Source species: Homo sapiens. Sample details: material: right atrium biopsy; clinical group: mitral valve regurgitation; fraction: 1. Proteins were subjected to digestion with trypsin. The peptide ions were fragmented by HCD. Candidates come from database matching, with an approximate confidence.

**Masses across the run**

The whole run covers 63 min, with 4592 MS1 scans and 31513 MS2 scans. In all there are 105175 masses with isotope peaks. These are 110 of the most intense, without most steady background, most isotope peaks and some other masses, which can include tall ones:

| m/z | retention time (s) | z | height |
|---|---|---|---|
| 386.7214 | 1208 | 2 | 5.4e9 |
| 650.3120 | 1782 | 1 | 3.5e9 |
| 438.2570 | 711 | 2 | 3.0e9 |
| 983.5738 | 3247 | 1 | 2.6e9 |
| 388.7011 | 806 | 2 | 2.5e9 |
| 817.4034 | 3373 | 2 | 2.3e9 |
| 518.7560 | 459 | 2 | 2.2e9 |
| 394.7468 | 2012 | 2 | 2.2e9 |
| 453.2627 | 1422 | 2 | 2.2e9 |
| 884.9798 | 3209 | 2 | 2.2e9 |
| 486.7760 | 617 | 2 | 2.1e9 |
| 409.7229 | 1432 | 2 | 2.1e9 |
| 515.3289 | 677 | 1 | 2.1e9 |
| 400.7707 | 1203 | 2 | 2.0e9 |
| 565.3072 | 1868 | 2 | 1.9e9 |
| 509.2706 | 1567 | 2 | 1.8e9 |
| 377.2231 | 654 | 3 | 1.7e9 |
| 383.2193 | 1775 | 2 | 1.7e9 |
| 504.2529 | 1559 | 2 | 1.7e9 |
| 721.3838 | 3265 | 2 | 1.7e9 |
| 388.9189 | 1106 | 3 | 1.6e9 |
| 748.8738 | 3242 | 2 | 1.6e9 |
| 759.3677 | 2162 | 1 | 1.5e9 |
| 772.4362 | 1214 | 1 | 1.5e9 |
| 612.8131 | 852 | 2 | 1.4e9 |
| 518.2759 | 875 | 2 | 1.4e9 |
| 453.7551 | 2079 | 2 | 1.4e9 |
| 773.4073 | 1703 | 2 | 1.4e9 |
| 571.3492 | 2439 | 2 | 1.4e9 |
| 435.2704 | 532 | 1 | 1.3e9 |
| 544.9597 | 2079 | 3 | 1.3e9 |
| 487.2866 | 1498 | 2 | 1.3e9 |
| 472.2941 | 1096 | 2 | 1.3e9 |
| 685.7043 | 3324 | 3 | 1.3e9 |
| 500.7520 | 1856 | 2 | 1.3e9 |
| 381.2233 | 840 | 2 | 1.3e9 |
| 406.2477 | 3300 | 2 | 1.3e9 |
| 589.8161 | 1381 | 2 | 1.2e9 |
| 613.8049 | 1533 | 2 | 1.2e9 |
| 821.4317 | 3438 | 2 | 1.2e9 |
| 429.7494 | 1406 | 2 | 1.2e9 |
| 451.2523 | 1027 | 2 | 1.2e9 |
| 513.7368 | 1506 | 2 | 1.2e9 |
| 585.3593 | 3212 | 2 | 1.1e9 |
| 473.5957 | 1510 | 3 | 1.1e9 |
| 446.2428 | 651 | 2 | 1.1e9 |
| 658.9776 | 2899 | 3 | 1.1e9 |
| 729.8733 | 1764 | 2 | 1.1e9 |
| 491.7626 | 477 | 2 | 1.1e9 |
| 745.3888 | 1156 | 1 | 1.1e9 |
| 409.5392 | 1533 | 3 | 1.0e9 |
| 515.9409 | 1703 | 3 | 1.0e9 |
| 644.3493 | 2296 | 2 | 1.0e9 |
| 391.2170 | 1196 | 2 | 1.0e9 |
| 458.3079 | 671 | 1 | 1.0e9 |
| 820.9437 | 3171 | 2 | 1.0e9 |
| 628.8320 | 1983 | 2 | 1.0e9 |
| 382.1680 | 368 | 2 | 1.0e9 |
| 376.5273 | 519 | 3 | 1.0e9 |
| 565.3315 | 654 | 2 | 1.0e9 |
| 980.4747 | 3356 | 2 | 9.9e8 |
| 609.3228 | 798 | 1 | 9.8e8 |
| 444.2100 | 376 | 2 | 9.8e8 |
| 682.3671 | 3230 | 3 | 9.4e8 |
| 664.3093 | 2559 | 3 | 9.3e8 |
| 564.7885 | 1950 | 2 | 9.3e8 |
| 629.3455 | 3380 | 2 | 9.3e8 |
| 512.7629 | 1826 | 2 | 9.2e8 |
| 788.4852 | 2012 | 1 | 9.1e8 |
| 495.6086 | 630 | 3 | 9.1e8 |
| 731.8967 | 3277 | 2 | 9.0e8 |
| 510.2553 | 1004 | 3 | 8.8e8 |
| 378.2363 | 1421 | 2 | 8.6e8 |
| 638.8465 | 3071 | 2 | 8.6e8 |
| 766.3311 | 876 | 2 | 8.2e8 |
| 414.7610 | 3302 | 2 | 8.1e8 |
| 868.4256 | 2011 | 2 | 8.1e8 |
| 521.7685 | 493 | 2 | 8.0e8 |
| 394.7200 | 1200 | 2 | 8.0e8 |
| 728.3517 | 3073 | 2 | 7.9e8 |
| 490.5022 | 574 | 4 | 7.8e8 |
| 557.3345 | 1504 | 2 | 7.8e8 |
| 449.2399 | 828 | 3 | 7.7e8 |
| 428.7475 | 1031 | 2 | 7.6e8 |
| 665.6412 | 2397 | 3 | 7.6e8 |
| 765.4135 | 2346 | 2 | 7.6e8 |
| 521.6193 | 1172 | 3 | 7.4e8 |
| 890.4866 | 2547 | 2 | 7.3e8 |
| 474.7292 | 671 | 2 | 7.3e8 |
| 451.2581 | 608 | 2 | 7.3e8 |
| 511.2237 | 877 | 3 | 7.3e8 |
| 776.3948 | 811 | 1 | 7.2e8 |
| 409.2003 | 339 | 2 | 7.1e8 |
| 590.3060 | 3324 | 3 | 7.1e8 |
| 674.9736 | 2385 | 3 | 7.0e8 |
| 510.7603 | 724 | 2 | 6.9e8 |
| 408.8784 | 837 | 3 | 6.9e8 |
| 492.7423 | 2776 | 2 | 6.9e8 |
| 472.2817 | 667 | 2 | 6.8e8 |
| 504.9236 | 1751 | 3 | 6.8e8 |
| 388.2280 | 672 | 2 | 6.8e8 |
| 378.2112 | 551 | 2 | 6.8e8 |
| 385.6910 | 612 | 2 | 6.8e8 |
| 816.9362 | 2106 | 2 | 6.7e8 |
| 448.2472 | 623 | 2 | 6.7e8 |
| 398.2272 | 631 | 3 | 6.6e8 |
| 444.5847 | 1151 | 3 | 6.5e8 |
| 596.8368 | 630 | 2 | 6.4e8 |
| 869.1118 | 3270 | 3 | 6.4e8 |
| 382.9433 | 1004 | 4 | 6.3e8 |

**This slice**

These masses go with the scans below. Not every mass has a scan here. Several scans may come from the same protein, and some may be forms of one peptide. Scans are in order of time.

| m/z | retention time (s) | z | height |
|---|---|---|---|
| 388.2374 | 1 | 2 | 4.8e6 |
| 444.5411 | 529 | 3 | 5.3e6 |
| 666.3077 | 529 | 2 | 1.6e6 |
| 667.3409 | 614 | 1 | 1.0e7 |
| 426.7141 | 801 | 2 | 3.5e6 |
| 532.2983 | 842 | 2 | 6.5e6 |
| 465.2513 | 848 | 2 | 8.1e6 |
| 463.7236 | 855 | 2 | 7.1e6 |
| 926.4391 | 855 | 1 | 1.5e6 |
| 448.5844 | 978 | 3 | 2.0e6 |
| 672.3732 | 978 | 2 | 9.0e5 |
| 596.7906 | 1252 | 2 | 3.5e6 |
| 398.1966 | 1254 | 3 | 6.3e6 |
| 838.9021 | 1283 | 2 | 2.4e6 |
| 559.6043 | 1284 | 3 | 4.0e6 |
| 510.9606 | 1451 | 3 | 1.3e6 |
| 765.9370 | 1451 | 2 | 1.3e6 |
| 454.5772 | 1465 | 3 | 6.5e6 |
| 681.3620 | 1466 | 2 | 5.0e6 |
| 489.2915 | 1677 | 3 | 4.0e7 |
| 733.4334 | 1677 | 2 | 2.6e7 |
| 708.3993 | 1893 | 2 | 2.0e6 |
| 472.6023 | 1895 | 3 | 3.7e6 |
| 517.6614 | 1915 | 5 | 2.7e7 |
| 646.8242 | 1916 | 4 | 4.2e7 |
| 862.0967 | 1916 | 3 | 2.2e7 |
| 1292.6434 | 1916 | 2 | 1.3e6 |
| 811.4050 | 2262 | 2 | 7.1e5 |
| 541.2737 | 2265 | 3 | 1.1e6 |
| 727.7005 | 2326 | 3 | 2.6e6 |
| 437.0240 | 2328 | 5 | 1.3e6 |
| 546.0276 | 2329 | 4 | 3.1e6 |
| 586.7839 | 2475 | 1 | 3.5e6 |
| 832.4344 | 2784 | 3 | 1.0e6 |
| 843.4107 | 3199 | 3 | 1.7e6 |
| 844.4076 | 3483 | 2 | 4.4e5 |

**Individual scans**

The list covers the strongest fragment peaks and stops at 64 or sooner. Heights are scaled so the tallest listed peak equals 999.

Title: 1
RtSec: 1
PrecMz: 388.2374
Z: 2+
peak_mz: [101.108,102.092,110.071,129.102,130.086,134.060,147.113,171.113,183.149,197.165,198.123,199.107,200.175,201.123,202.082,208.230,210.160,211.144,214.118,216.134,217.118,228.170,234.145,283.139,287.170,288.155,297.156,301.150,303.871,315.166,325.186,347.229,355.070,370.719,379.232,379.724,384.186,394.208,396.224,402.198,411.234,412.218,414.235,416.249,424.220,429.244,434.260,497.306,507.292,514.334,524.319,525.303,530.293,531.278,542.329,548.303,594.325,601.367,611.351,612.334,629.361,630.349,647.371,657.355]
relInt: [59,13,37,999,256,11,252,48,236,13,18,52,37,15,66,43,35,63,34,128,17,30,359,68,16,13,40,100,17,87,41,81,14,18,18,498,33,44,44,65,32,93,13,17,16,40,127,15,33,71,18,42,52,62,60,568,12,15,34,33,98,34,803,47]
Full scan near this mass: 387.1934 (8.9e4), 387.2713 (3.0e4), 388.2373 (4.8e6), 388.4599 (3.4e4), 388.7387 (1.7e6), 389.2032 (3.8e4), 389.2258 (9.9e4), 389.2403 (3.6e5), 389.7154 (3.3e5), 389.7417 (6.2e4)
Labelled peaks:
y1 +K 147.113
y2 +S 234.145
y5 +ADK 548.303
y6 +V 647.371
b2 +KV 228.170
b4 +AD 414.235
b5 +K 542.329
b6 +S 629.361
y1-H2O 129.102
y1-NH3 130.086
y2-H2O 216.134
y2-NH3 217.118
y5-H2O 530.293
y5-NH3 531.278
y6-NH3 630.349
b2-H2O 210.160
b2-NH3 211.144
b4-H2O 396.224
b4-NH3++ 199.107
b5-H2O 524.319
b5-NH3 525.303
b6-H2O 611.351
b6-NH3 612.334
a1 101.108
a2 200.175
a5 514.334
a6 601.367
precursor-H2O++ 379.232
precursor-NH3++ 379.724
internal VA 171.113
internal ADK 315.166
internal ADKS 402.198
Likeliest peptide: KVADKSK
Probability correct: 45%
Other candidates: NVSKISK - 10%

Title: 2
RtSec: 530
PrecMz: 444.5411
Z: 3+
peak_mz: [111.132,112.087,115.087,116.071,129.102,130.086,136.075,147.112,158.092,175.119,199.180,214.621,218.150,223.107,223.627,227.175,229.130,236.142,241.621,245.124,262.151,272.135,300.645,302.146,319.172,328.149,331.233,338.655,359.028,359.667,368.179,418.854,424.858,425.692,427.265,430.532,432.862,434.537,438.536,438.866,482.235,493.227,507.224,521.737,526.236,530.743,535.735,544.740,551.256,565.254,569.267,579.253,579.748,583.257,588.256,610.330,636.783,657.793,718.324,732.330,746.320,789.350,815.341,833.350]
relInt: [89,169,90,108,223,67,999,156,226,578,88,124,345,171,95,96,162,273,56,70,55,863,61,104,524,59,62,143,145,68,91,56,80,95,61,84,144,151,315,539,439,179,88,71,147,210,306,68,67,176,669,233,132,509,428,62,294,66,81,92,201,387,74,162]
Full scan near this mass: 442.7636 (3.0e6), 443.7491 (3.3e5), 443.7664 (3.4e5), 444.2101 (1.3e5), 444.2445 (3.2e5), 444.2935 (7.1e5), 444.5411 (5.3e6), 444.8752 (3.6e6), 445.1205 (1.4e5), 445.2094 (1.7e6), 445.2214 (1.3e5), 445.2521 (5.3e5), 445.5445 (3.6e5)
Labelled peaks:
y1 +R 175.119
y2 +S 262.151
y3 +G 319.172
y4 +Y 482.235
y4++ 241.621
y5 +S 569.267
y6 +Y 732.330
y7 +G 789.350
y9++ +RD 530.743
y10++ +D 588.256
b2 +RD 272.135
b3++ +R 214.621
b5++ +DG 300.645
b7++ +YS 425.692
b8++ +Y 507.224
b9++ +G 535.735
b10++ +S 579.253
y1-NH3 158.092
y2-NH3 245.124
y3-NH3 302.146
y5-H2O 551.256
y9-H2O++ 521.737
y10-NH3++ 579.748
b4-NH3 526.236
b5-NH3 583.257
b6-NH3 746.320
b7-NH3 833.350
precursor-H2O+++ 438.536
precursor-NH3+++ 438.866
R-NH3 immonium 112.087
Y immonium 136.075
Likeliest peptide: RDRDGYSYGSR
Probability correct: 99%
From: Serine/arginine-rich splicing factor 6 (SRSF6, Q13247)

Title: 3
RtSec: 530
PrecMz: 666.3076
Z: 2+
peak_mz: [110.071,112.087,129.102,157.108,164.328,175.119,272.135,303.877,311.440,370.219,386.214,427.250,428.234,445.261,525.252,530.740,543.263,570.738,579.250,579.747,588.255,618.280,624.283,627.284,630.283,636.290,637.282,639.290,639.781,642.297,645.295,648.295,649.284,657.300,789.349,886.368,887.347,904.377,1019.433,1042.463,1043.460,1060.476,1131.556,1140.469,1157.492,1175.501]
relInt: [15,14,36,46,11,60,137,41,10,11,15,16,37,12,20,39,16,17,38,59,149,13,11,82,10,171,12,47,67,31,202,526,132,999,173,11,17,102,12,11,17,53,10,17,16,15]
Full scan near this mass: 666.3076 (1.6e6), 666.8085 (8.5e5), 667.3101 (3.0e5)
Same neutral mass as scan 2, in a different charge state and at about the same time. Recurring here: scan 2's b2, b10++, y1, y7, y9++ and y10++.
Labelled peaks:
y1 +R 175.119
y7 789.349
y8 +D 904.377
y9 +R 1060.476
y9++ 530.740
y10 +D 1175.501
y10++ 588.255
b2 +RD 272.135
b3 +R 428.234
b4 +D 543.263
b10 1157.492
b10++ 579.250
y1-H2O 157.108
y8-H2O 886.368
y8-NH3 887.347
y9-H2O 1042.463
y10-NH3++ 579.747
b4-H2O 525.252
b10-NH3 1140.469
b10-NH3++ 570.738
precursor-H2O++ 657.300
R-NH3 immonium 112.087
Likeliest peptide: RDRDGYSYGSR
Probability correct: 99%
From: Serine/arginine-rich splicing factor 6 (SRSF6, Q13247)

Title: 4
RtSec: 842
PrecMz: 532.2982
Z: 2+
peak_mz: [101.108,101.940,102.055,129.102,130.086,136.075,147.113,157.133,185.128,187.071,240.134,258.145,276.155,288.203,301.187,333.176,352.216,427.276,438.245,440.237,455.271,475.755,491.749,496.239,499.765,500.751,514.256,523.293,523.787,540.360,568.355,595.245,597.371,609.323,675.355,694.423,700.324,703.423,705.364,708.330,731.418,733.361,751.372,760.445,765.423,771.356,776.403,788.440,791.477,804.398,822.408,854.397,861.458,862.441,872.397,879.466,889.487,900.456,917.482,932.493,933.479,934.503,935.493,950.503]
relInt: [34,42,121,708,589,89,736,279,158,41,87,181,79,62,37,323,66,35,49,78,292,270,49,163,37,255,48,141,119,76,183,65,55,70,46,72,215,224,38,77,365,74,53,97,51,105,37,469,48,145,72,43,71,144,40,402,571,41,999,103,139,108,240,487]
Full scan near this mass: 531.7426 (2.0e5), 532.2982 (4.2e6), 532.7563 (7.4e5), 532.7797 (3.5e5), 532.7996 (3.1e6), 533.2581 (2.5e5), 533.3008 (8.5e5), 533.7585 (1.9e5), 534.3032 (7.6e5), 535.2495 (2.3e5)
Labelled peaks:
y1 +K 147.113
y2 +E 276.155
y3 +G 333.176
y4 +Y 496.239
y5 +L 609.323
y6 +R 765.423
y7 +N 879.466
y7++ 440.237
y8 +A 950.503
y8++ 475.755
b2 +LA 185.128
b4 +NR 455.271
b5 +L 568.355
b6 +Y 731.418
b7 +G 788.440
b8 +E 917.482
y1-H2O 129.102
y1-NH3 130.086
y2-H2O 258.145
y7-H2O 861.458
y7-NH3 862.441
y8-H2O 932.493
y8-NH3 933.479
b4-NH3 438.245
b8-NH3 900.456
a2 157.133
a4 427.276
a5 540.360
a6 703.423
a7 760.445
a8 889.487
precursor-H2O++ 523.293
precursor-NH3++ 523.787
internal GE 187.071
K immonium 101.108
E immonium 102.055
Y immonium 136.075
Likeliest peptide: LANRLYGEK
Probability correct: 99%
From: Leukocyte elastase inhibitor (SERPINB1, P30740)

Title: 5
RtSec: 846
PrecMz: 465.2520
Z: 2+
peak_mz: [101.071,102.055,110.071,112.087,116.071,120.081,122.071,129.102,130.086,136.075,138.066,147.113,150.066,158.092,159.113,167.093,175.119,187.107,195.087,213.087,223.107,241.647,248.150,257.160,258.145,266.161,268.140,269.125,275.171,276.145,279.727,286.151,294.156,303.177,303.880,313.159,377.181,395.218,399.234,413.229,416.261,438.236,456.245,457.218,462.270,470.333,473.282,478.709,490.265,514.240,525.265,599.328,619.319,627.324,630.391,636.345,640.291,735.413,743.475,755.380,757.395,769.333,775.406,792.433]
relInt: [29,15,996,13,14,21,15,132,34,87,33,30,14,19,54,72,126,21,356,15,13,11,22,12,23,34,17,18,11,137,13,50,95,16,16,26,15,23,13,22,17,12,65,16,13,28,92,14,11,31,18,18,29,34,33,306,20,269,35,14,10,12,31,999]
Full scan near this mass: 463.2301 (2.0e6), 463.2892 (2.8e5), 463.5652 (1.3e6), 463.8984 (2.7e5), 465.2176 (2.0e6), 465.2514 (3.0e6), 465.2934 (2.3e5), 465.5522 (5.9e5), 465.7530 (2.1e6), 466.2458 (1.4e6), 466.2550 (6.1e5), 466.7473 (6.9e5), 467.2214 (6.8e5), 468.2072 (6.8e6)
Labelled peaks:
y1 +R 175.119
y2 +Q 303.177
y3 +L 416.261
y4 +G 473.282
y5 +Y 636.345
y6 +V 735.413
y7 +G 792.433
b2 +HG 195.087
b3 +V 294.156
b4 +Y 457.218
b5 +G 514.240
b6 +L 627.324
b7 +Q 755.380
y1-NH3 158.092
y2-NH3 286.151
y3-NH3 399.234
y5-NH3 619.319
y7-NH3 775.406
b3-H2O 276.145
a2 167.093
a3 266.161
a6 599.328
precursor-H2O++ 456.245
internal GVYG 377.181
Q immonium 101.071
H immonium 110.071
R-NH3 immonium 112.087
Y immonium 136.075
Likeliest peptide: HGVYGLQR
Probability correct: 99%
From: Tripartite motif-containing protein 55 (TRIM55, Q9BYV6) (or a close relative)
Apparently also in the isolation window: HKFPDEDSYQK, 3+, precursor 465.22. Ions: y1 147.113, y2 275.171, b3 413.229, y3 438.236, y4 525.265, y5 640.291, y6 769.333

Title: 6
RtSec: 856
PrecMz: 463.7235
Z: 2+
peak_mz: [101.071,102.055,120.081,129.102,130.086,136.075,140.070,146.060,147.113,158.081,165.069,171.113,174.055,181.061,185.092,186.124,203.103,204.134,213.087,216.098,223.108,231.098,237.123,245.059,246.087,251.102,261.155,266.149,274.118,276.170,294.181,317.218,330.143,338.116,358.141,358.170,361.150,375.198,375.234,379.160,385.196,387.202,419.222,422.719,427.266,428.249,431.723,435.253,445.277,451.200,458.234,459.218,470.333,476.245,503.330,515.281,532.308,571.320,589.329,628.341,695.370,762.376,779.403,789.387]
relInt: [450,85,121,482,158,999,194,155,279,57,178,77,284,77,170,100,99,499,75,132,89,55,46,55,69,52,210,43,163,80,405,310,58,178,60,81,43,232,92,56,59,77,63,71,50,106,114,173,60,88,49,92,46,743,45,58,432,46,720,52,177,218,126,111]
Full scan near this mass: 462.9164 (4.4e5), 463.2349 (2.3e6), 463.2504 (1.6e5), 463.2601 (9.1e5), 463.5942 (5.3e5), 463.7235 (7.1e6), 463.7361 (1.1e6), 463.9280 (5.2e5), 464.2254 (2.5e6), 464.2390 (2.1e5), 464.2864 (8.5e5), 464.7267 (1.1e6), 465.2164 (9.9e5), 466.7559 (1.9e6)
Labelled peaks:
y1 +K 147.113
y2 +G 204.134
y3 +G 261.155
y4 +N 375.198
y5 +T 476.245
y6 +I 589.329
y7 +W[+3.9949] 779.403
b2 +M[+15.9949]W[+3.9949] 338.116
b3 +I 451.200
y1-H2O 129.102
y1-NH3 130.086
y2-H2O 186.124
y4-NH3 358.170
y5-H2O 458.234
y5-NH3 459.218
y6-H2O 571.320
y7-NH3 762.376
b2-CH4SO 274.118
b3-CH4SO 387.202
precursor-CH4SO++ 431.723
Likeliest peptide: M[+15.9949]W[+3.9949]ITNGGK
Probability correct: 90%
From: Medium-chain specific acyl-CoA dehydrogenase, mitochondrial (ACADM, P11310)

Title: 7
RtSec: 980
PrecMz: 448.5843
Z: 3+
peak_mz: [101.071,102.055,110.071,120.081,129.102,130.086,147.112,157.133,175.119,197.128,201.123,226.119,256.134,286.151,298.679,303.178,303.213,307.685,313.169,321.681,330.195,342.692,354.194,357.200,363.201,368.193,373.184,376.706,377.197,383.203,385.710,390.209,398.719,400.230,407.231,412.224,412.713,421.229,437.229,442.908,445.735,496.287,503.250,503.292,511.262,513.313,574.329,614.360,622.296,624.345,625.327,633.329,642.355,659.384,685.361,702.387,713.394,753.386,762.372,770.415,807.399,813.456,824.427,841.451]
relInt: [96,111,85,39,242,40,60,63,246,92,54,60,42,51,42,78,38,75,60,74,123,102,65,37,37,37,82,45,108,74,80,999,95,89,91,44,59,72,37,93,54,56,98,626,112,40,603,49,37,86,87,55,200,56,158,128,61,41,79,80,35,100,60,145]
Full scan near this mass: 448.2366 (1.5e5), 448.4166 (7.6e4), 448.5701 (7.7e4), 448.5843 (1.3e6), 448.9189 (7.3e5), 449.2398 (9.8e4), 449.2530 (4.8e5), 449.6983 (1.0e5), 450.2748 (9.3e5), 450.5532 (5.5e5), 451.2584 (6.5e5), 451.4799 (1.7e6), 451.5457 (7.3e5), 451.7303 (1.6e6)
Labelled peaks:
y1 +R 175.119
y2 +Q 303.178
y3 +S 390.209
y4 +I 503.292
y5 +A 574.329
y6 +Q 702.387
b3 +KRD 400.230
b4 +L 513.313
b5 +E 642.355
b5++ 321.681
b6 +Q 770.415
b6++ 385.710
b7 +A 841.451
b7++ 421.229
y2-NH3 286.151
y3-NH3 373.184
y6-NH3 685.361
y6-H2O++ 342.692
b3-NH3 383.203
b4-NH3 496.287
b5-H2O 624.345
b5-NH3 625.327
b5-NH3++ 313.169
b6-NH3 753.386
b6-H2O++ 376.706
b6-NH3++ 377.197
b7-NH3 824.427
b7-H2O++ 412.224
b7-NH3++ 412.713
a5 614.360
a7 813.456
precursor-NH3+++ 442.908
internal IS 201.123
Q immonium 101.071
E immonium 102.055
Likeliest peptide: KRDLEQAISQR
Probability correct: 99%
From: Transcription factor p65 (RELA, Q04206)

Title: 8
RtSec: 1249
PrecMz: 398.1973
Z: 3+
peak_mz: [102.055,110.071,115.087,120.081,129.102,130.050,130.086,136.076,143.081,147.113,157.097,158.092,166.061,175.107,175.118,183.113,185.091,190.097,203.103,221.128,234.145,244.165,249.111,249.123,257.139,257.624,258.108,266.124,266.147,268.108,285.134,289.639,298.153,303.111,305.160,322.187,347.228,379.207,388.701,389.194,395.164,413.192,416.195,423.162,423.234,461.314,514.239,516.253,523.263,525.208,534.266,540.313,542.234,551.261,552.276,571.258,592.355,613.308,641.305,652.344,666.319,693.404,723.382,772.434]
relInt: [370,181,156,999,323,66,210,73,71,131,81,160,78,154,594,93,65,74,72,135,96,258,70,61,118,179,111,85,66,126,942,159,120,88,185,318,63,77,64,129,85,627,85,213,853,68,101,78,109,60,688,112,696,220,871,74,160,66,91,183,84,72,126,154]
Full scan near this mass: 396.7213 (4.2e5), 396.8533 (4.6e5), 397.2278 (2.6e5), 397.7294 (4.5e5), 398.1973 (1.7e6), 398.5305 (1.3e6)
Labelled peaks:
y1 +R 175.118
y2 +F 322.187
y3 +T 423.234
y4 +E 552.276
b2 +FH 285.134
b3 +Q 413.192
b4 +E 542.234
b5 +V 641.305
y1-NH3 158.092
y2-NH3 305.160
y4-H2O 534.266
b4-NH3 525.208
a2 257.139
a4 514.239
a5 613.308
internal TF-CO 221.128
internal TF 249.123
internal QE 258.108
internal HQ 266.124
internal HQE 395.164
E immonium 102.055
H immonium 110.071
F immonium 120.081
Likeliest peptide: FHQEVETFR
Probability correct: 99%
From: Islet cell autoantigen 1 (ICA1, Q05084)

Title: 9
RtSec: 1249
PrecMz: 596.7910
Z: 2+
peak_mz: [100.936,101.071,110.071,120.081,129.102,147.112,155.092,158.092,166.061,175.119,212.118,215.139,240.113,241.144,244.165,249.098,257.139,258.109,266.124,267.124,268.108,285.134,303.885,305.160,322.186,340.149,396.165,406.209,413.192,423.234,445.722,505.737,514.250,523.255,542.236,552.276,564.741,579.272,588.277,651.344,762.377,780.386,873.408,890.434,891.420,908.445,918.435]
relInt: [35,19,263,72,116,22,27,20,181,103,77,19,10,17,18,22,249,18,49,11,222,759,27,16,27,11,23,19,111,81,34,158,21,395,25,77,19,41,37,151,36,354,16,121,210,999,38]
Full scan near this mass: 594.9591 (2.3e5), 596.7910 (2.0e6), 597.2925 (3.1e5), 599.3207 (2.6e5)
The same neutral mass as scan 8, at another charge and at about the same time. The peaks in common include that scan's b2, b3, b4, y1, y2, y3 and y4.
Labelled peaks:
y1 +R 175.119
y2 +F 322.186
y3 +T 423.234
y4 +E 552.276
y5 +V 651.344
y6 +E 780.386
y7 +Q 908.445
y8++ +H 523.255
b2 +FH 285.134
b3 +Q 413.192
b4 +E 542.236
y1-NH3 158.092
y2-NH3 305.160
y3-NH3 406.209
y6-H2O 762.377
y7-H2O 890.434
y7-NH3 891.420
y7-H2O++ 445.722
y8-H2O++ 514.250
b2-H2O 267.124
b3-NH3 396.165
a2 257.139
precursor-NH3++ 588.277
internal QE 258.109
internal HQ 266.124
Q immonium 101.071
H immonium 110.071
F immonium 120.081
Likeliest peptide: FHQEVETFR
Probability correct: 99%
From: Islet cell autoantigen 1 (ICA1, Q05084)

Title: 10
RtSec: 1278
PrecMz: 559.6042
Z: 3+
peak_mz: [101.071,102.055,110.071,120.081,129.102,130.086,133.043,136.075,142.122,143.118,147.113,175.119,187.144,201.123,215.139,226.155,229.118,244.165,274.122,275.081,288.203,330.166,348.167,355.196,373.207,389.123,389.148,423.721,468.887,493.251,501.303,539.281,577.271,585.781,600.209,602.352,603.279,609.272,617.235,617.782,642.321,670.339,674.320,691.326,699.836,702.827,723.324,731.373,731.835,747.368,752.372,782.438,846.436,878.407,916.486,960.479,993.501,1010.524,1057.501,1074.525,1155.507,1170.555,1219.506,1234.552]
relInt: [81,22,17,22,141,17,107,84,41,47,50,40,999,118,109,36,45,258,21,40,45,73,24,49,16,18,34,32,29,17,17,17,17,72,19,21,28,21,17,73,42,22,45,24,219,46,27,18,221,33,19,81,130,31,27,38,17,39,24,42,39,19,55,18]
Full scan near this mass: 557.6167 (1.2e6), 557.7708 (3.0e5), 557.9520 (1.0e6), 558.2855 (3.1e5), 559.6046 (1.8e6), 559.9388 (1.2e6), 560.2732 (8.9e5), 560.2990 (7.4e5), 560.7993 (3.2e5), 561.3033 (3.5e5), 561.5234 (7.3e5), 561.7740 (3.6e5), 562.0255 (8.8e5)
Labelled peaks:
y1 +K 147.113
y2 +P 244.165
y3 +E 373.207
y4 +K 501.303
y5 +T 602.352
y7 +PM[+15.9949] 846.436
y7++ 423.721
y8 +N 960.479
y9 +N 1074.525
y10 +C[+57.0215] 1234.552
y10++ 617.782
y11++ +L 674.320
y12++ +D 731.835
b2 +TI 215.139
b3 +D 330.166
b5 +LC[+57.0215] 603.279
y1-H2O 129.102
y1-NH3 130.086
y2-H2O 226.155
y3-H2O 355.196
y6-H2O 731.373
y7-CH4SO 782.438
y9-CH4SO 1010.524
y9-NH3 1057.501
y10-CH4SO 1170.555
y10-CH4SO++ 585.781
y10-NH3++ 609.272
y11-CH4SO++ 642.321
y12-CH4SO++ 699.836
y12-NH3++ 723.324
a2 187.144
internal ID-CO 201.123
internal ID 229.118
internal LC[+57.0215] 274.122
internal C[+57.0215]N 275.081
internal C[+57.0215]NN 389.123
internal DLC[+57.0215] 389.148
E immonium 102.055
C(cam) immonium 133.043
Likeliest peptide: TIDLC[+57.0215]NNPM[+15.9949]TKEPK
Probability correct: 99%
From: UDP-glucose:glycoprotein glucosyltransferase 1 (UGGT1, Q9NYU2)

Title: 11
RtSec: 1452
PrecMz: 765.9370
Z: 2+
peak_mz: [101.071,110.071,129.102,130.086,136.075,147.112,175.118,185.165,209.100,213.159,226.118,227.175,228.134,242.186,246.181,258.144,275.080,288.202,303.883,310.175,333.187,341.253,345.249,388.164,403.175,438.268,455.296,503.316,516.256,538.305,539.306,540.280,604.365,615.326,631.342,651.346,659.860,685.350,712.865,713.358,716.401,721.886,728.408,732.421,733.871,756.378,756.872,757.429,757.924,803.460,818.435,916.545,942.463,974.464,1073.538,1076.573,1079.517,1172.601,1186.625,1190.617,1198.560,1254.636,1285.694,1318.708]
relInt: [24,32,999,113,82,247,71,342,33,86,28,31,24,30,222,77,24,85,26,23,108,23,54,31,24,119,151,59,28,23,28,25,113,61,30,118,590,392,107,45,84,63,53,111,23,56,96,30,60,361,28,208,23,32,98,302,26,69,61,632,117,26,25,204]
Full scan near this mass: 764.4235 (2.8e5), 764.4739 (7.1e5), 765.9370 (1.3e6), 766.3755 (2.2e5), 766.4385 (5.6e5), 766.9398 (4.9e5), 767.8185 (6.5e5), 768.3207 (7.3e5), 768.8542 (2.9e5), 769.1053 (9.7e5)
Labelled peaks:
y1 +K 147.112
y2 +V 246.181
y3 +V 345.249
y5 +SA 503.316
y6 +T 604.365
y7 +Q 732.421
y8 +A 803.460
y9 +I 916.545
y10 +C[+57.0215] 1076.573
y11 +N 1190.617
y12 +K 1318.708
y12++ 659.860
y13++ +I 716.401
b2 +VI 213.159
b3 +K 341.253
b4 +N 455.296
b5 +C[+57.0215] 615.326
b6 +I 728.408
b11 1186.625
b12 +V 1285.694
y1-H2O 129.102
y1-NH3 130.086
y11-H2O 1172.601
y12-NH3++ 651.346
b4-NH3 438.268
a2 185.165
precursor-NH3++ 757.429
internal IK 242.186
internal SAV 258.144
internal NC[+57.0215] 275.080
internal NC[+57.0215]I 388.164
internal KNC[+57.0215] 403.175
internal IKNC[+57.0215] 516.256
Q immonium 101.071
Likeliest peptide: VIKNC[+57.0215]IAQTSAVVK
Probability correct: 99%
From: Protein MIX23 (MIX23, Q4VC31)

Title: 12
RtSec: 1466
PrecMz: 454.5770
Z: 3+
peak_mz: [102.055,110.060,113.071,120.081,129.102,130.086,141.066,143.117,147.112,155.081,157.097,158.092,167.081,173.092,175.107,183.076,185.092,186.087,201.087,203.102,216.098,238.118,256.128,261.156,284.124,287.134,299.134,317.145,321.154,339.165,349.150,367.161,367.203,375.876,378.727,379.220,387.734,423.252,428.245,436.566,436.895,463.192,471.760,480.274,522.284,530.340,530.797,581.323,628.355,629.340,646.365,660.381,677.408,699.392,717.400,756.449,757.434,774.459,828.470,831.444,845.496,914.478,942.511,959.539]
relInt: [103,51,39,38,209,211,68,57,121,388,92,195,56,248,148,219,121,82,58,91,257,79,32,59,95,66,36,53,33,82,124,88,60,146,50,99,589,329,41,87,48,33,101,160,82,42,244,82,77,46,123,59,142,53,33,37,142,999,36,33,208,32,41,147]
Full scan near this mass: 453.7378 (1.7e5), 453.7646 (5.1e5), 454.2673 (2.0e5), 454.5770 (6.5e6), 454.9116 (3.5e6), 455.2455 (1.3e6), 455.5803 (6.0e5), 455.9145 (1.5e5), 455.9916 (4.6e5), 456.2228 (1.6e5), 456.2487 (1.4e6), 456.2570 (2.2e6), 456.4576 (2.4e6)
Labelled peaks:
y1 +K 147.112
y2 +N 261.156
y4 +RL 530.340
y5 +F 677.408
y6 +P 774.459
y6++ 387.734
y7 +A 845.496
y7++ 423.252
y8 +N 959.539
y8++ 480.274
y9++ +T 530.797
y10++ +T 581.323
b2 +EA 201.087
y1-H2O 129.102
y1-NH3 130.086
y5-NH3 660.381
y6-NH3 757.434
y6-NH3++ 379.220
y7-NH3 828.470
y8-NH3 942.511
y8-NH3++ 471.760
y9-NH3++ 522.284
b2-H2O 183.076
b3-H2O 284.124
a1 102.055
a2 173.092
internal NA-CO 158.092
internal TT-CO 175.107
internal TT-H2O 185.092
internal NA 186.087
internal TT 203.102
internal TN 216.098
internal TNA 287.134
internal TTN-H2O 299.134
internal TTN 317.145
internal PFRLN 628.355
F immonium 120.081
Likeliest peptide: EATTNAPFRLNK
Probability correct: 99%
From: Leukocyte elastase inhibitor (SERPINB1, P30740)

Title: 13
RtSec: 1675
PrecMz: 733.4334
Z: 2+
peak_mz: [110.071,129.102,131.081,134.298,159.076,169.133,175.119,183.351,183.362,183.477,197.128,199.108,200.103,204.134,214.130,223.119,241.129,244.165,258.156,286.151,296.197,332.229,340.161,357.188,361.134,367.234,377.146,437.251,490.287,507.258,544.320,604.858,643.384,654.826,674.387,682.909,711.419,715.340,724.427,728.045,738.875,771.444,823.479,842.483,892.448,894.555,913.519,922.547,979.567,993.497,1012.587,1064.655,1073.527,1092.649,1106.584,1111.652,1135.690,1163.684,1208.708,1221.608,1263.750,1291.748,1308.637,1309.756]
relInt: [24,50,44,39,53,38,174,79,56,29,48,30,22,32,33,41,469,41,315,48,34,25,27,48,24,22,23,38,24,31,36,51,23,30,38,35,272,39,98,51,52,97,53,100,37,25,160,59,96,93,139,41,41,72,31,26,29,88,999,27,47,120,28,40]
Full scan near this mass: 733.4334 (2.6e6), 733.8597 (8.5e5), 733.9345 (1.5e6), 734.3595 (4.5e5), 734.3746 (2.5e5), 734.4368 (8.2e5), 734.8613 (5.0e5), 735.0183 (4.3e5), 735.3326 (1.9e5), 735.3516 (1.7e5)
Labelled peaks:
y1 +R 175.119
y5 544.320
y6 +V 643.384
y8 +GA 771.444
y9 +A 842.483
y10 +A 913.519
y11 +V 1012.587
y12 +V 1111.652
y13 +P 1208.708
y13++ 604.858
y14++ +R 682.909
b2 +TR 258.156
b9 823.479
b10 +V 922.547
b11 +G 979.567
b11++ 490.287
b12 +L 1092.649
b13 +A 1163.684
b14 +Q 1291.748
y2-NH3 286.151
y3-NH3 357.188
b2-NH3 241.129
b4-NH3 437.251
a10 894.555
a12 1064.655
a13 1135.690
a14 1263.750
precursor-H2O++ 724.427
internal PV-CO 169.133
internal PV 197.128
internal AQ 200.103
internal PVV 296.197
internal PVVA 367.234
Likeliest peptide: TRPVVAAGAVGLAQR
Probability correct: 99%
From: Medium-chain specific acyl-CoA dehydrogenase, mitochondrial (ACADM, P11310)

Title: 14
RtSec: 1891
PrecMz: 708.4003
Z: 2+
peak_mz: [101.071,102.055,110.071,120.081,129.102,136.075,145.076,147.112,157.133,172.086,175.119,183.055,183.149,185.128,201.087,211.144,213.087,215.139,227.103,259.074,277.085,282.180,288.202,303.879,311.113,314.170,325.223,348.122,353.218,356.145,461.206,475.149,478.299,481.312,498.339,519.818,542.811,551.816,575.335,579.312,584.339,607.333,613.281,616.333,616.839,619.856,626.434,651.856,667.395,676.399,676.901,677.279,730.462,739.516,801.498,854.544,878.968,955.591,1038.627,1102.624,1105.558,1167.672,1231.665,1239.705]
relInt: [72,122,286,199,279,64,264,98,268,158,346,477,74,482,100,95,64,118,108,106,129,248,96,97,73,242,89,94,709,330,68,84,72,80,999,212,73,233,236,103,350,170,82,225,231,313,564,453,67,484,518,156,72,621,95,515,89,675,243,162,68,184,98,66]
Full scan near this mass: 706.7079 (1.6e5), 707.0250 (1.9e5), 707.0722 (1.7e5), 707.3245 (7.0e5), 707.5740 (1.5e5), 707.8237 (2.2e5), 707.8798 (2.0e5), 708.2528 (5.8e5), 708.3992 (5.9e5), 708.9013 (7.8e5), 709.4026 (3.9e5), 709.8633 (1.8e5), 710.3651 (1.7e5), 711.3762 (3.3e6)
Labelled peaks:
y1 +R 175.119
y2 +L 288.202
y4 +PI 498.339
y5 +K 626.434
y6 +I 739.516
y7 +D 854.544
y8 +T 955.591
y8++ 478.299
y9 +M[+15.9949] 1102.624
y9++ 551.816
y10 +E 1231.665
y10++ 616.333
y11++ +A 651.856
b2 +IA 185.128
b3 +E 314.170
b4 +M[+15.9949] 461.206
b6 +TD 677.279
y4-NH3 481.312
y9-CH4SO 1038.627
y9-CH4SO++ 519.818
y9-H2O++ 542.811
y10-CH4SO 1167.672
y10-CH4SO++ 584.339
y10-H2O++ 607.333
y11-CH4SO++ 619.856
b6-CH4SO 613.281
a2 157.133
precursor-CH4SO++ 676.399
internal PI-CO 183.149
internal AE 201.087
internal PI 211.144
internal EM[+15.9949]-H2O 259.074
internal EM[+15.9949] 277.085
internal AEM[+15.9949] 348.122
E immonium 102.055
y10++ isotope 616.839
precursor-CH4SO++ isotope 676.901
Likeliest peptide: IAEM[+15.9949]TDIKPILR
Probability correct: 99%
From: Presequence protease, mitochondrial (PITRM1, Q5JRX3)

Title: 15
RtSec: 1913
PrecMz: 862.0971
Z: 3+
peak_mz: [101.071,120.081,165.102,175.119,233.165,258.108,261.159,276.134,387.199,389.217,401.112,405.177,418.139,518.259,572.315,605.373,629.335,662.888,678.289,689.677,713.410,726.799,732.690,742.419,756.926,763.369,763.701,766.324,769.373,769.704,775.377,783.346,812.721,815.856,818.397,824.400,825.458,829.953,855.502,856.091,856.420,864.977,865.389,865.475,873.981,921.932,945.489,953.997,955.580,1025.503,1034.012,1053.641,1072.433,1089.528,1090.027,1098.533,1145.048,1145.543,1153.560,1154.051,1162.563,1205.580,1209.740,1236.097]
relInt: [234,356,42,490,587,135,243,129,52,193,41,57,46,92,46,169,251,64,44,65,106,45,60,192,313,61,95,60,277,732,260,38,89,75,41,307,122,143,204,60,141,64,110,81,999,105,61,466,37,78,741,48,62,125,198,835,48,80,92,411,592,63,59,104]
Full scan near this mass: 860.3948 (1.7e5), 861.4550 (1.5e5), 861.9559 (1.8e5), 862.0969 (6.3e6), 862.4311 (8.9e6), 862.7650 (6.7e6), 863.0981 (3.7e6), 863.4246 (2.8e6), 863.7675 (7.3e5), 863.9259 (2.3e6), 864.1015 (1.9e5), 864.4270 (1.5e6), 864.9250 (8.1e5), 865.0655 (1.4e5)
Labelled peaks:
y1 +R 175.119
y3 +PD 387.199
y5 +GK 572.315
y6 +G 629.335
y7 +I 742.419
y8 +L 855.502
y10 +VV 1053.641
y11 +R 1209.740
y11++ 605.373
y12++ +D 662.888
y13++ +T 713.410
y14++ +S 756.926
y15++ +H 825.458
y16++ +P 873.981
y17++ +C[+57.0215] 953.997
y18++ +C[+57.0215] 1034.012
y19++ +E 1098.533
y19+++ 732.690
y20++ +Q 1162.563
y20+++ 775.377
y21++ +F 1236.097
y21+++ 824.400
b2 +LF 261.159
b3 +Q 389.217
b4 +E 518.259
b5 +C[+57.0215] 678.289
b8 +C[+57.0215]PH 1072.433
b12++ 766.324
b13++ +V 815.856
b14++ +V 865.389
b15++ +L 921.932
b21++ 1205.580
y16-H2O++ 864.977
y16-NH3++ 865.475
y17-NH3++ 945.489
y18-NH3++ 1025.503
y19-H2O++ 1089.528
y19-NH3++ 1090.027
y20-H2O++ 1153.560
y20-NH3++ 1154.051
a2 233.165
precursor-H2O+++ 856.091
precursor-NH3+++ 856.420
internal QE 258.108
internal FQ 276.134
internal FQE 405.177
internal QEC[+57.0215] 418.139
Q immonium 101.071
F immonium 120.081
Likeliest peptide: LFQEC[+57.0215]C[+57.0215]PHSTDRVVLIGGKPDR
Probability correct: 99%
From: Heterogeneous nuclear ribonucleoprotein K (HNRNPK, P61978)

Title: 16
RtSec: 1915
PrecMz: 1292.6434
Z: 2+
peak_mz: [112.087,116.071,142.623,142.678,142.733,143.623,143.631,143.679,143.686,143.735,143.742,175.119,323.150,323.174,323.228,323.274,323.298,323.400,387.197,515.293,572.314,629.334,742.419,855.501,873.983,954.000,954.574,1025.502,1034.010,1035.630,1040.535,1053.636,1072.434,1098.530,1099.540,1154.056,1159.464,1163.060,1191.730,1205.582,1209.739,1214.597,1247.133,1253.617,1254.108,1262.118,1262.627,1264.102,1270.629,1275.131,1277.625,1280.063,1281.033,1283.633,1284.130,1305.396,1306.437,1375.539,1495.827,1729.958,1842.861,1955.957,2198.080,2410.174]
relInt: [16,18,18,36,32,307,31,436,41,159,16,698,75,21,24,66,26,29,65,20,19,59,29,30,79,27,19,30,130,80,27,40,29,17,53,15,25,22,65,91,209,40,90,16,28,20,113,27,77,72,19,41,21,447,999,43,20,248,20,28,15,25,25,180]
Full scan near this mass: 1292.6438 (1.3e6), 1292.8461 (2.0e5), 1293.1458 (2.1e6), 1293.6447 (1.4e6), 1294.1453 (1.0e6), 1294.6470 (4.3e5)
The same neutral mass as scan 15, in a different charge state and at about the same time. The peaks in common include that scan's y7, y8, y10, y11, y16++, y17++, y18++ and y19++.
Labelled peaks:
y1 +R 175.119
y3 +PD 387.197
y4 +K 515.293
y5 +G 572.314
y6 +G 629.334
y7 +I 742.419
y8 +L 855.501
y9 +V 954.574
y10 +V 1053.636
y11 +R 1209.739
y16++ 873.983
y17++ +C[+57.0215] 954.000
y18++ +C[+57.0215] 1034.010
y19++ +E 1098.530
b8 1072.434
b9 +S 1159.464
b11 +TD 1375.539
b15 1842.861
b16 +I 1955.957
b19 +GGK 2198.080
b19++ 1099.540
b21 +PD 2410.174
b21++ 1205.582
y10-H2O 1035.630
y11-H2O 1191.730
y14-NH3 1495.827
y18-NH3++ 1025.502
y20-NH3++ 1154.056
precursor-H2O++ 1283.633
precursor-NH3++ 1284.130
R-NH3 immonium 112.087
Likeliest peptide: LFQEC[+57.0215]C[+57.0215]PHSTDRVVLIGGKPDR
Probability correct: 99%
From: Heterogeneous nuclear ribonucleoprotein K (HNRNPK, P61978)

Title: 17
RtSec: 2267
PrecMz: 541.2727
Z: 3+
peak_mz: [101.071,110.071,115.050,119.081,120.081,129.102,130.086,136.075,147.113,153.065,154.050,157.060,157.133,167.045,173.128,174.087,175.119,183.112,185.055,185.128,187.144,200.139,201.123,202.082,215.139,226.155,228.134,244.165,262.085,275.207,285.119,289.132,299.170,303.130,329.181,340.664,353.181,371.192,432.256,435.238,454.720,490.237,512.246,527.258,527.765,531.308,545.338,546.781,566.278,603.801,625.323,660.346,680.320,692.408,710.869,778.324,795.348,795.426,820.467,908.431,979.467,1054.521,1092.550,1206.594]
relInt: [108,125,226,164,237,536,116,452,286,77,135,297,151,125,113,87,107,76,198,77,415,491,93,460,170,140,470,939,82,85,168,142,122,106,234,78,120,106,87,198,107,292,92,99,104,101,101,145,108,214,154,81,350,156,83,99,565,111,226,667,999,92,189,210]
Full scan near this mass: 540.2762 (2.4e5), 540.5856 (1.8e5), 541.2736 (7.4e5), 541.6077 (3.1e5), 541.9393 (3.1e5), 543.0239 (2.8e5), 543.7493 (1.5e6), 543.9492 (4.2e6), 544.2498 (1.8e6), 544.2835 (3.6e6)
Labelled peaks:
y1 +K 147.113
y2 +K 275.207
y3 +C[+57.0215] 435.238
y4 +M 566.278
y5 +N 680.320
y5++ 340.664
y6 +D 795.348
y7 +L 908.431
y7++ 454.720
y8 +A 979.467
y8++ 490.237
y9 +I 1092.550
y9++ 546.781
y10 +N 1206.594
y10++ 603.801
y11++ +L 660.346
y12++ +T 710.869
b2 +SN 202.082
b3 +T 303.130
y1-H2O 129.102
y1-NH3 130.086
y6-NH3 778.324
b2-NH3 185.055
b3-H2O 285.119
b5-H2O 512.246
a2 174.087
internal IA-CO 157.133
internal IA 185.128
internal TL-CO 187.144
internal LN-CO 200.139
internal TL 215.139
internal LN 228.134
internal C[+57.0215]K 289.132
internal NIA 299.170
internal NTL 329.181
Likeliest peptide: SNTLNIALDNMC[+57.0215]KK
Probability correct: 99%
From: Catenin alpha-3 (CTNNA3, Q9UI47)

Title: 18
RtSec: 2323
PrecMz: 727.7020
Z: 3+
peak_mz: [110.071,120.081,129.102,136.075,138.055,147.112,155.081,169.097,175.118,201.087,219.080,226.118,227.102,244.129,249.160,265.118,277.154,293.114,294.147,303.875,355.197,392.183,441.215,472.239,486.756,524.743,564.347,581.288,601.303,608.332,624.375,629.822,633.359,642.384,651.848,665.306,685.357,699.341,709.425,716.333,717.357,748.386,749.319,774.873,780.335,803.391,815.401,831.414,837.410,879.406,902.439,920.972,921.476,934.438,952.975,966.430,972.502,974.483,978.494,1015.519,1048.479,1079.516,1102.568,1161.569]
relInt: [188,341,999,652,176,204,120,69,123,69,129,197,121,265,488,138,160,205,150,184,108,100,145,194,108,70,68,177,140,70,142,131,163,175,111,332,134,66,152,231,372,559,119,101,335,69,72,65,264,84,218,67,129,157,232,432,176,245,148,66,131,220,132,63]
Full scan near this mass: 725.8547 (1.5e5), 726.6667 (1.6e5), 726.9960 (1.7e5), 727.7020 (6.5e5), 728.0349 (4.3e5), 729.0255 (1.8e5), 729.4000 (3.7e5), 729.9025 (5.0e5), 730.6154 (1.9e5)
Labelled peaks:
y1 +K 147.112
y2 +M[+15.9949] 294.147
y3 +F 441.215
y5 +SH 665.306
y6 +N[+0.9840] 780.335
y7 +V 879.406
y8 +S 966.430
y9 +L 1079.516
y12++ +PEK 717.357
y13++ +D 774.873
y14++ +I 831.414
y16++ +DK 952.975
b2 +LY 277.154
b3 +D 392.183
b5 +KI 633.359
b6 +D 748.386
b8 +PE 974.483
b9 +K 1102.568
b10++ +L 608.332
b11++ +S 651.848
y1-H2O 129.102
y6-CH4SO 716.333
y7-CH4SO 815.401
y8-CH4SO 902.439
y9-CH4SO 1015.519
y12-CH4SO++ 685.357
y16-CH4SO++ 920.972
a2 249.160
internal PE 227.102
internal DK 244.129
internal PEK 355.197
internal DKID 472.239
H immonium 110.071
F immonium 120.081
Y immonium 136.075
y16-CH4SO++ isotope 921.476
Likeliest peptide: LYDKIDPEKLSVN[+0.9840]SHFM[+15.9949]K
Probability correct: 99%
From: Acyl carrier protein, mitochondrial (NDUFAB1, O14561)

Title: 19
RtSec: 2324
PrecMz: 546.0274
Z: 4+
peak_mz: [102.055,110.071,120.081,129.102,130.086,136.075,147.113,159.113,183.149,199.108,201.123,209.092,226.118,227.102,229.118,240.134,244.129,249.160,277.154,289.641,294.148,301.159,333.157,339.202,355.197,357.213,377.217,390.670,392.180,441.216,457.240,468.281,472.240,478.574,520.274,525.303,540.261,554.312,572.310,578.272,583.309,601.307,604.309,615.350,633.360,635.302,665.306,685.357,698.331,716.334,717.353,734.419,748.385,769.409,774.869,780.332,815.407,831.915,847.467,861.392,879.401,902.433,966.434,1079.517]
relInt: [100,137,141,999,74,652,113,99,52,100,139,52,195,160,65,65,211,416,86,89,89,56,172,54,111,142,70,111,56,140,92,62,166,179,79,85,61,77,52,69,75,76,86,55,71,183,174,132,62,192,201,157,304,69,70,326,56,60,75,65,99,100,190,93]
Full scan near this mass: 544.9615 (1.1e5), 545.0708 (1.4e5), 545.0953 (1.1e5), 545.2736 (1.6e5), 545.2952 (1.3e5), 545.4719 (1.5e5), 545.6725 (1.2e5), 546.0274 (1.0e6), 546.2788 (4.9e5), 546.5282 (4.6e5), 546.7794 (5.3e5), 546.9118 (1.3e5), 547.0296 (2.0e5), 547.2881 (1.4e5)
The same neutral mass as scan 18, at another charge and at about the same time. Shared peaks include that scan's y3, y5, y6, y7, y8, y9, y12++ and y13++.
Labelled peaks:
y1 +K 147.113
y2 +M[+15.9949] 294.148
y3 +F 441.216
y4 +H 578.272
y4++ 289.641
y5 +S 665.306
y5++ 333.157
y6 +N[+0.9840] 780.332
y6++ 390.670
y7 +V 879.401
y8 +S 966.434
y9 +L 1079.517
y9++ 540.261
y10++ +K 604.309
y12++ +PE 717.353
y12+++ 478.574
y13++ +D 774.869
b2 +LY 277.154
b3 +D 392.180
b4 +K 520.274
b5 +I 633.360
b6 +D 748.385
y1-H2O 129.102
y1-NH3 130.086
y3-CH4SO 377.217
y5-CH4SO 601.307
y5-CH4SO++ 301.159
y6-CH4SO 716.334
y7-CH4SO 815.407
y7-H2O 861.392
y8-CH4SO 902.433
y10-CH4SO++ 572.310
y12-CH4SO++ 685.357
b5-H2O 615.350
a2 249.160
internal PE-CO 199.108
internal LS 201.123
internal PE-H2O 209.092
internal PE 227.102
internal ID 229.118
internal DK 244.129
internal PEK 355.197
internal DKI 357.213
internal PEKL 468.281
internal DKID 472.240
E immonium 102.055
H immonium 110.071
F immonium 120.081
Y immonium 136.075
Likeliest peptide: LYDKIDPEKLSVN[+0.9840]SHFM[+15.9949]K
Probability correct: 99%
From: Acyl carrier protein, mitochondrial (NDUFAB1, O14561)

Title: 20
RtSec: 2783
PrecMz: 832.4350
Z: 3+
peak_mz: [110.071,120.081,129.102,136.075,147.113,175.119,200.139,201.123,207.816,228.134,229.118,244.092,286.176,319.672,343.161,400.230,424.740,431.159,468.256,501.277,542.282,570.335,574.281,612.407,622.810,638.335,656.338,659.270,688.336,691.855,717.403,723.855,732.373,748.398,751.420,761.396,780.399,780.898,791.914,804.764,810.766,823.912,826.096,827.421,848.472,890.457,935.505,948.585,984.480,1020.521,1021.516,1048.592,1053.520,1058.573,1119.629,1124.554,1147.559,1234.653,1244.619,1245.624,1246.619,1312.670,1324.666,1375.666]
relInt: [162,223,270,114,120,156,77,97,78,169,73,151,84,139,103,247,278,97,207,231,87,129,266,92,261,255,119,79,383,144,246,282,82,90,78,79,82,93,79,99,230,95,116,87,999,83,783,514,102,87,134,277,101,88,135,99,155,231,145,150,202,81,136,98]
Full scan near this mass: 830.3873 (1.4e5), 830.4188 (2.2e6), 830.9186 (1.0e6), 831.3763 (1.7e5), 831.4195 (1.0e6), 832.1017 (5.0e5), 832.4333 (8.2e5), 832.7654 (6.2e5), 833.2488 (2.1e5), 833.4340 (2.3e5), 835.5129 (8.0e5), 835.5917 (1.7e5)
Labelled peaks:
y1 +R 175.119
y3 +PQ 400.230
y4 +T 501.277
y5 +H 638.335
y5++ 319.672
y6 +I 751.420
y7 +P 848.472
y7++ 424.740
y8 +S 935.505
y8++ 468.256
y9 +L 1048.592
y10 +A 1119.629
y11 +D 1234.653
b5 570.335
b6 +F 717.403
b10 1147.559
b10++ 574.281
b12 +LD 1375.666
b12++ 688.336
b13++ +A 723.855
b14++ +L 780.399
b15++ +S 823.912
precursor-CH4SO+++ 810.766
precursor-H2O+++ 826.096
internal LS 201.123
internal VE 229.118
internal PM[+15.9949]AD 431.159
internal PM[+15.9949]ADLD 659.270
H immonium 110.071
F immonium 120.081
b14++ isotope 780.898
Likeliest peptide: RKGVEFPM[+15.9949]ADLDALSPIHTPQR via the M+1 peak
Probability correct: 95%
From: TOM1-like protein 2 (TOM1L2, Q6ZVM7)

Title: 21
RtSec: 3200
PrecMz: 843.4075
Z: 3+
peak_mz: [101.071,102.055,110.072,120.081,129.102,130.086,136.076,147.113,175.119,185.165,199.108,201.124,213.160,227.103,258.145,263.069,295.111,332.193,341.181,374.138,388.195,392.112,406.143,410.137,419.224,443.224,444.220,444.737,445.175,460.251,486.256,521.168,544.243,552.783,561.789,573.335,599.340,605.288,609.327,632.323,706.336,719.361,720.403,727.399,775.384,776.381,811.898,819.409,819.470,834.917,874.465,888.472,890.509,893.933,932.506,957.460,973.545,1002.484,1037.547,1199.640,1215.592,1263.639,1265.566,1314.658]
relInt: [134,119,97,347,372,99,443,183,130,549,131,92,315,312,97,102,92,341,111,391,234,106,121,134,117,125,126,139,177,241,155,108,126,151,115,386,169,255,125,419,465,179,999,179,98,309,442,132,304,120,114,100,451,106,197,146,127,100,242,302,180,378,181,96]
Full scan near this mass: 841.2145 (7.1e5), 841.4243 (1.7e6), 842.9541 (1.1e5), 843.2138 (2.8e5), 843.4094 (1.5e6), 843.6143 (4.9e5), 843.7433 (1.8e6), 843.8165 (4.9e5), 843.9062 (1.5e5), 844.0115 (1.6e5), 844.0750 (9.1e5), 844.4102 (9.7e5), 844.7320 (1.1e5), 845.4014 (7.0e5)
Labelled peaks:
y1 +K 147.113
y3 +NA 332.193
y4 +Q 460.251
y5 +L 573.335
y6 +F 720.403
y7 +V 819.470
y8 +A 890.509
y9 +M[+15.9949] 1037.547
y11 +PE 1263.639
y11++ 632.323
b2 +LV 213.160
b5 +ESG 486.256
b6 +I 599.340
b7 +Q 727.399
b8 +F 874.465
b11 +M[+15.9949]DE 1265.566
y1-H2O 129.102
y1-NH3 130.086
y2-NH3 201.124
y4-NH3 443.224
y9-CH4SO 973.545
y11-CH4SO 1199.640
a2 185.165
internal EP-CO 199.108
internal EP 227.103
internal SGI 258.145
internal M[+15.9949]D 263.069
internal FM[+15.9949] 295.111
internal PEM[+15.9949] 374.138
internal M[+15.9949]DE 392.112
internal FM[+15.9949]D 410.137
internal PEM[+15.9949]A 445.175
internal PEM[+15.9949]AV 544.243
Q immonium 101.071
E immonium 102.055
F immonium 120.081
Likeliest peptide: LVESGIQFM[+15.9949]DEPEM[+15.9949]AVFLQNAK
Probability correct: 99%
From: Tripartite motif-containing protein 55 (TRIM55, Q9BYV6)

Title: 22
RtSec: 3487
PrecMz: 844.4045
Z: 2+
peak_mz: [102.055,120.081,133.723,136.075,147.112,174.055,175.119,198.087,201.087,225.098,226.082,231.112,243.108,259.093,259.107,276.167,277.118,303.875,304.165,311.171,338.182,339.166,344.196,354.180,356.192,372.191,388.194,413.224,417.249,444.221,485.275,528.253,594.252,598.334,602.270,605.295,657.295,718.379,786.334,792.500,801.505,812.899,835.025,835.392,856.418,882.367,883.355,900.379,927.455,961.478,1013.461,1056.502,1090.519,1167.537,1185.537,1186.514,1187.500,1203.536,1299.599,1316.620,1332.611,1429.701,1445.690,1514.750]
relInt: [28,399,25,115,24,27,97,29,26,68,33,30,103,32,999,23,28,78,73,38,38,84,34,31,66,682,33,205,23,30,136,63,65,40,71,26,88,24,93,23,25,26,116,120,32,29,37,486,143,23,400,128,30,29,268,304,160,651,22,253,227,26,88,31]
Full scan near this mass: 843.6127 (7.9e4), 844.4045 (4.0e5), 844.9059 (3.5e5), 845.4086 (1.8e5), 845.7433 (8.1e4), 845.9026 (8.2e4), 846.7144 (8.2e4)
Labelled peaks:
y1 +R 175.119
y2 +Y 338.182
y4 +FL 598.334
y6 +EE 856.418
y7 +A 927.455
y8 +E 1056.502
y9 +Q[+0.9840] 1185.537
y10 +F 1332.611
y11 +L 1445.690
b2 +QN 243.108
b3 +L 356.192
y9-H2O 1167.537
b2-H2O 225.098
b2-NH3 226.082
b3-NH3 339.166
precursor-H2O++ 835.392
E immonium 102.055
F immonium 120.081
Y immonium 136.075
Likeliest peptide: QNLFQ[+0.9840]EAEEFLYR
Probability correct: 99%
From: Proteasome activator complex subunit 2 (PSME2, Q9UL46)

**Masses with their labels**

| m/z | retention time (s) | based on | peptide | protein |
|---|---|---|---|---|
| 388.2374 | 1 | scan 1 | KVADKSK (only a guess) | - |
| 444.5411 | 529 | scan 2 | RDRDGYSYGSR | SRSF6 |
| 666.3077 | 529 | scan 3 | RDRDGYSYGSR | SRSF6 |
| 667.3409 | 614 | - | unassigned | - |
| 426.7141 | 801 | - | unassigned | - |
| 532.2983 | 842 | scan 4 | LANRLYGEK | SERPINB1 |
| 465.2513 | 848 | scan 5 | HGVYGLQR | TRIM55 (or a close relative) |
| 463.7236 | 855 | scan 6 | M[+15.9949]W[+3.9949]ITNGGK | ACADM |
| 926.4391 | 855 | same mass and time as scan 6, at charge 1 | M[+15.9949]W[+3.9949]ITNGGK | ACADM |
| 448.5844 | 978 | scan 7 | KRDLEQAISQR | RELA |
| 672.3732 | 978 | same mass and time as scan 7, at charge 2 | KRDLEQAISQR | RELA |
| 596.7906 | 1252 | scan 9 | FHQEVETFR | ICA1 |
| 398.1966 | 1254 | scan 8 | FHQEVETFR | ICA1 |
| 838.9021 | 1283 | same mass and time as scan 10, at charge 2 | TIDLC[+57.0215]NNPM[+15.9949]TKEPK | UGGT1 |
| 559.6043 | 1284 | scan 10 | TIDLC[+57.0215]NNPM[+15.9949]TKEPK | UGGT1 |
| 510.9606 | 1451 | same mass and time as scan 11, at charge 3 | VIKNC[+57.0215]IAQTSAVVK | MIX23 |
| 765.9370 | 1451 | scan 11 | VIKNC[+57.0215]IAQTSAVVK | MIX23 |
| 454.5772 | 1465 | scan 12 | EATTNAPFRLNK | SERPINB1 |
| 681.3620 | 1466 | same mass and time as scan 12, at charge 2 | EATTNAPFRLNK | SERPINB1 |
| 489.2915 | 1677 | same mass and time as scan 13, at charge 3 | TRPVVAAGAVGLAQR | ACADM |
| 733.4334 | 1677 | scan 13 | TRPVVAAGAVGLAQR | ACADM |
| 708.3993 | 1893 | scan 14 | IAEM[+15.9949]TDIKPILR | PITRM1 |
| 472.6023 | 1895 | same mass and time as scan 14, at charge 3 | IAEM[+15.9949]TDIKPILR | PITRM1 |
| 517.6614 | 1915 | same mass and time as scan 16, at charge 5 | LFQEC[+57.0215]C[+57.0215]PHSTDRVVLIGGKPDR | HNRNPK |
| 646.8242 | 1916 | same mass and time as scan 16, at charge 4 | LFQEC[+57.0215]C[+57.0215]PHSTDRVVLIGGKPDR | HNRNPK |
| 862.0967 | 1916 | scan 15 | LFQEC[+57.0215]C[+57.0215]PHSTDRVVLIGGKPDR | HNRNPK |
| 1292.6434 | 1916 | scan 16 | LFQEC[+57.0215]C[+57.0215]PHSTDRVVLIGGKPDR | HNRNPK |
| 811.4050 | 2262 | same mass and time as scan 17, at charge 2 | SNTLNIALDNMC[+57.0215]KK | CTNNA3 |
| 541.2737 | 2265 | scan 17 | SNTLNIALDNMC[+57.0215]KK | CTNNA3 |
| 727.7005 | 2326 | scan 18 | LYDKIDPEKLSVN[+0.9840]SHFM[+15.9949]K | NDUFAB1 |
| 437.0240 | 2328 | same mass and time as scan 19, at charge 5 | LYDKIDPEKLSVN[+0.9840]SHFM[+15.9949]K | NDUFAB1 |
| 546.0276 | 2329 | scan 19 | LYDKIDPEKLSVN[+0.9840]SHFM[+15.9949]K | NDUFAB1 |
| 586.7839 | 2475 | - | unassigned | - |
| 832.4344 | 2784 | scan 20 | RKGVEFPM[+15.9949]ADLDALSPIHTPQR via the M+1 peak | TOM1L2 |
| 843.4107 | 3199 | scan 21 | LVESGIQFM[+15.9949]DEPEM[+15.9949]AVFLQNAK | TRIM55 |
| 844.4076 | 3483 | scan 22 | QNLFQ[+0.9840]EAEEFLYR | PSME2 |

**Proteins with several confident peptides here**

- Scans 4 and 12: 2 peptides of Leukocyte elastase inhibitor (SERPINB1, P30740). These scans cover residues 88-96 and 178-189 of its 379 residues.
- Scans 5 and 21: 2 peptides of Tripartite motif-containing protein 55 (TRIM55, Q9BYV6). These scans cover residues 90-97 and 261-282 of its 548 residues. 1 of the peptides could also come from a close relative.
- Scans 6 and 13: 2 peptides of Medium-chain specific acyl-CoA dehydrogenase, mitochondrial (ACADM, P11310). These scans cover residues 190-197 and 280-294 of its 421 residues.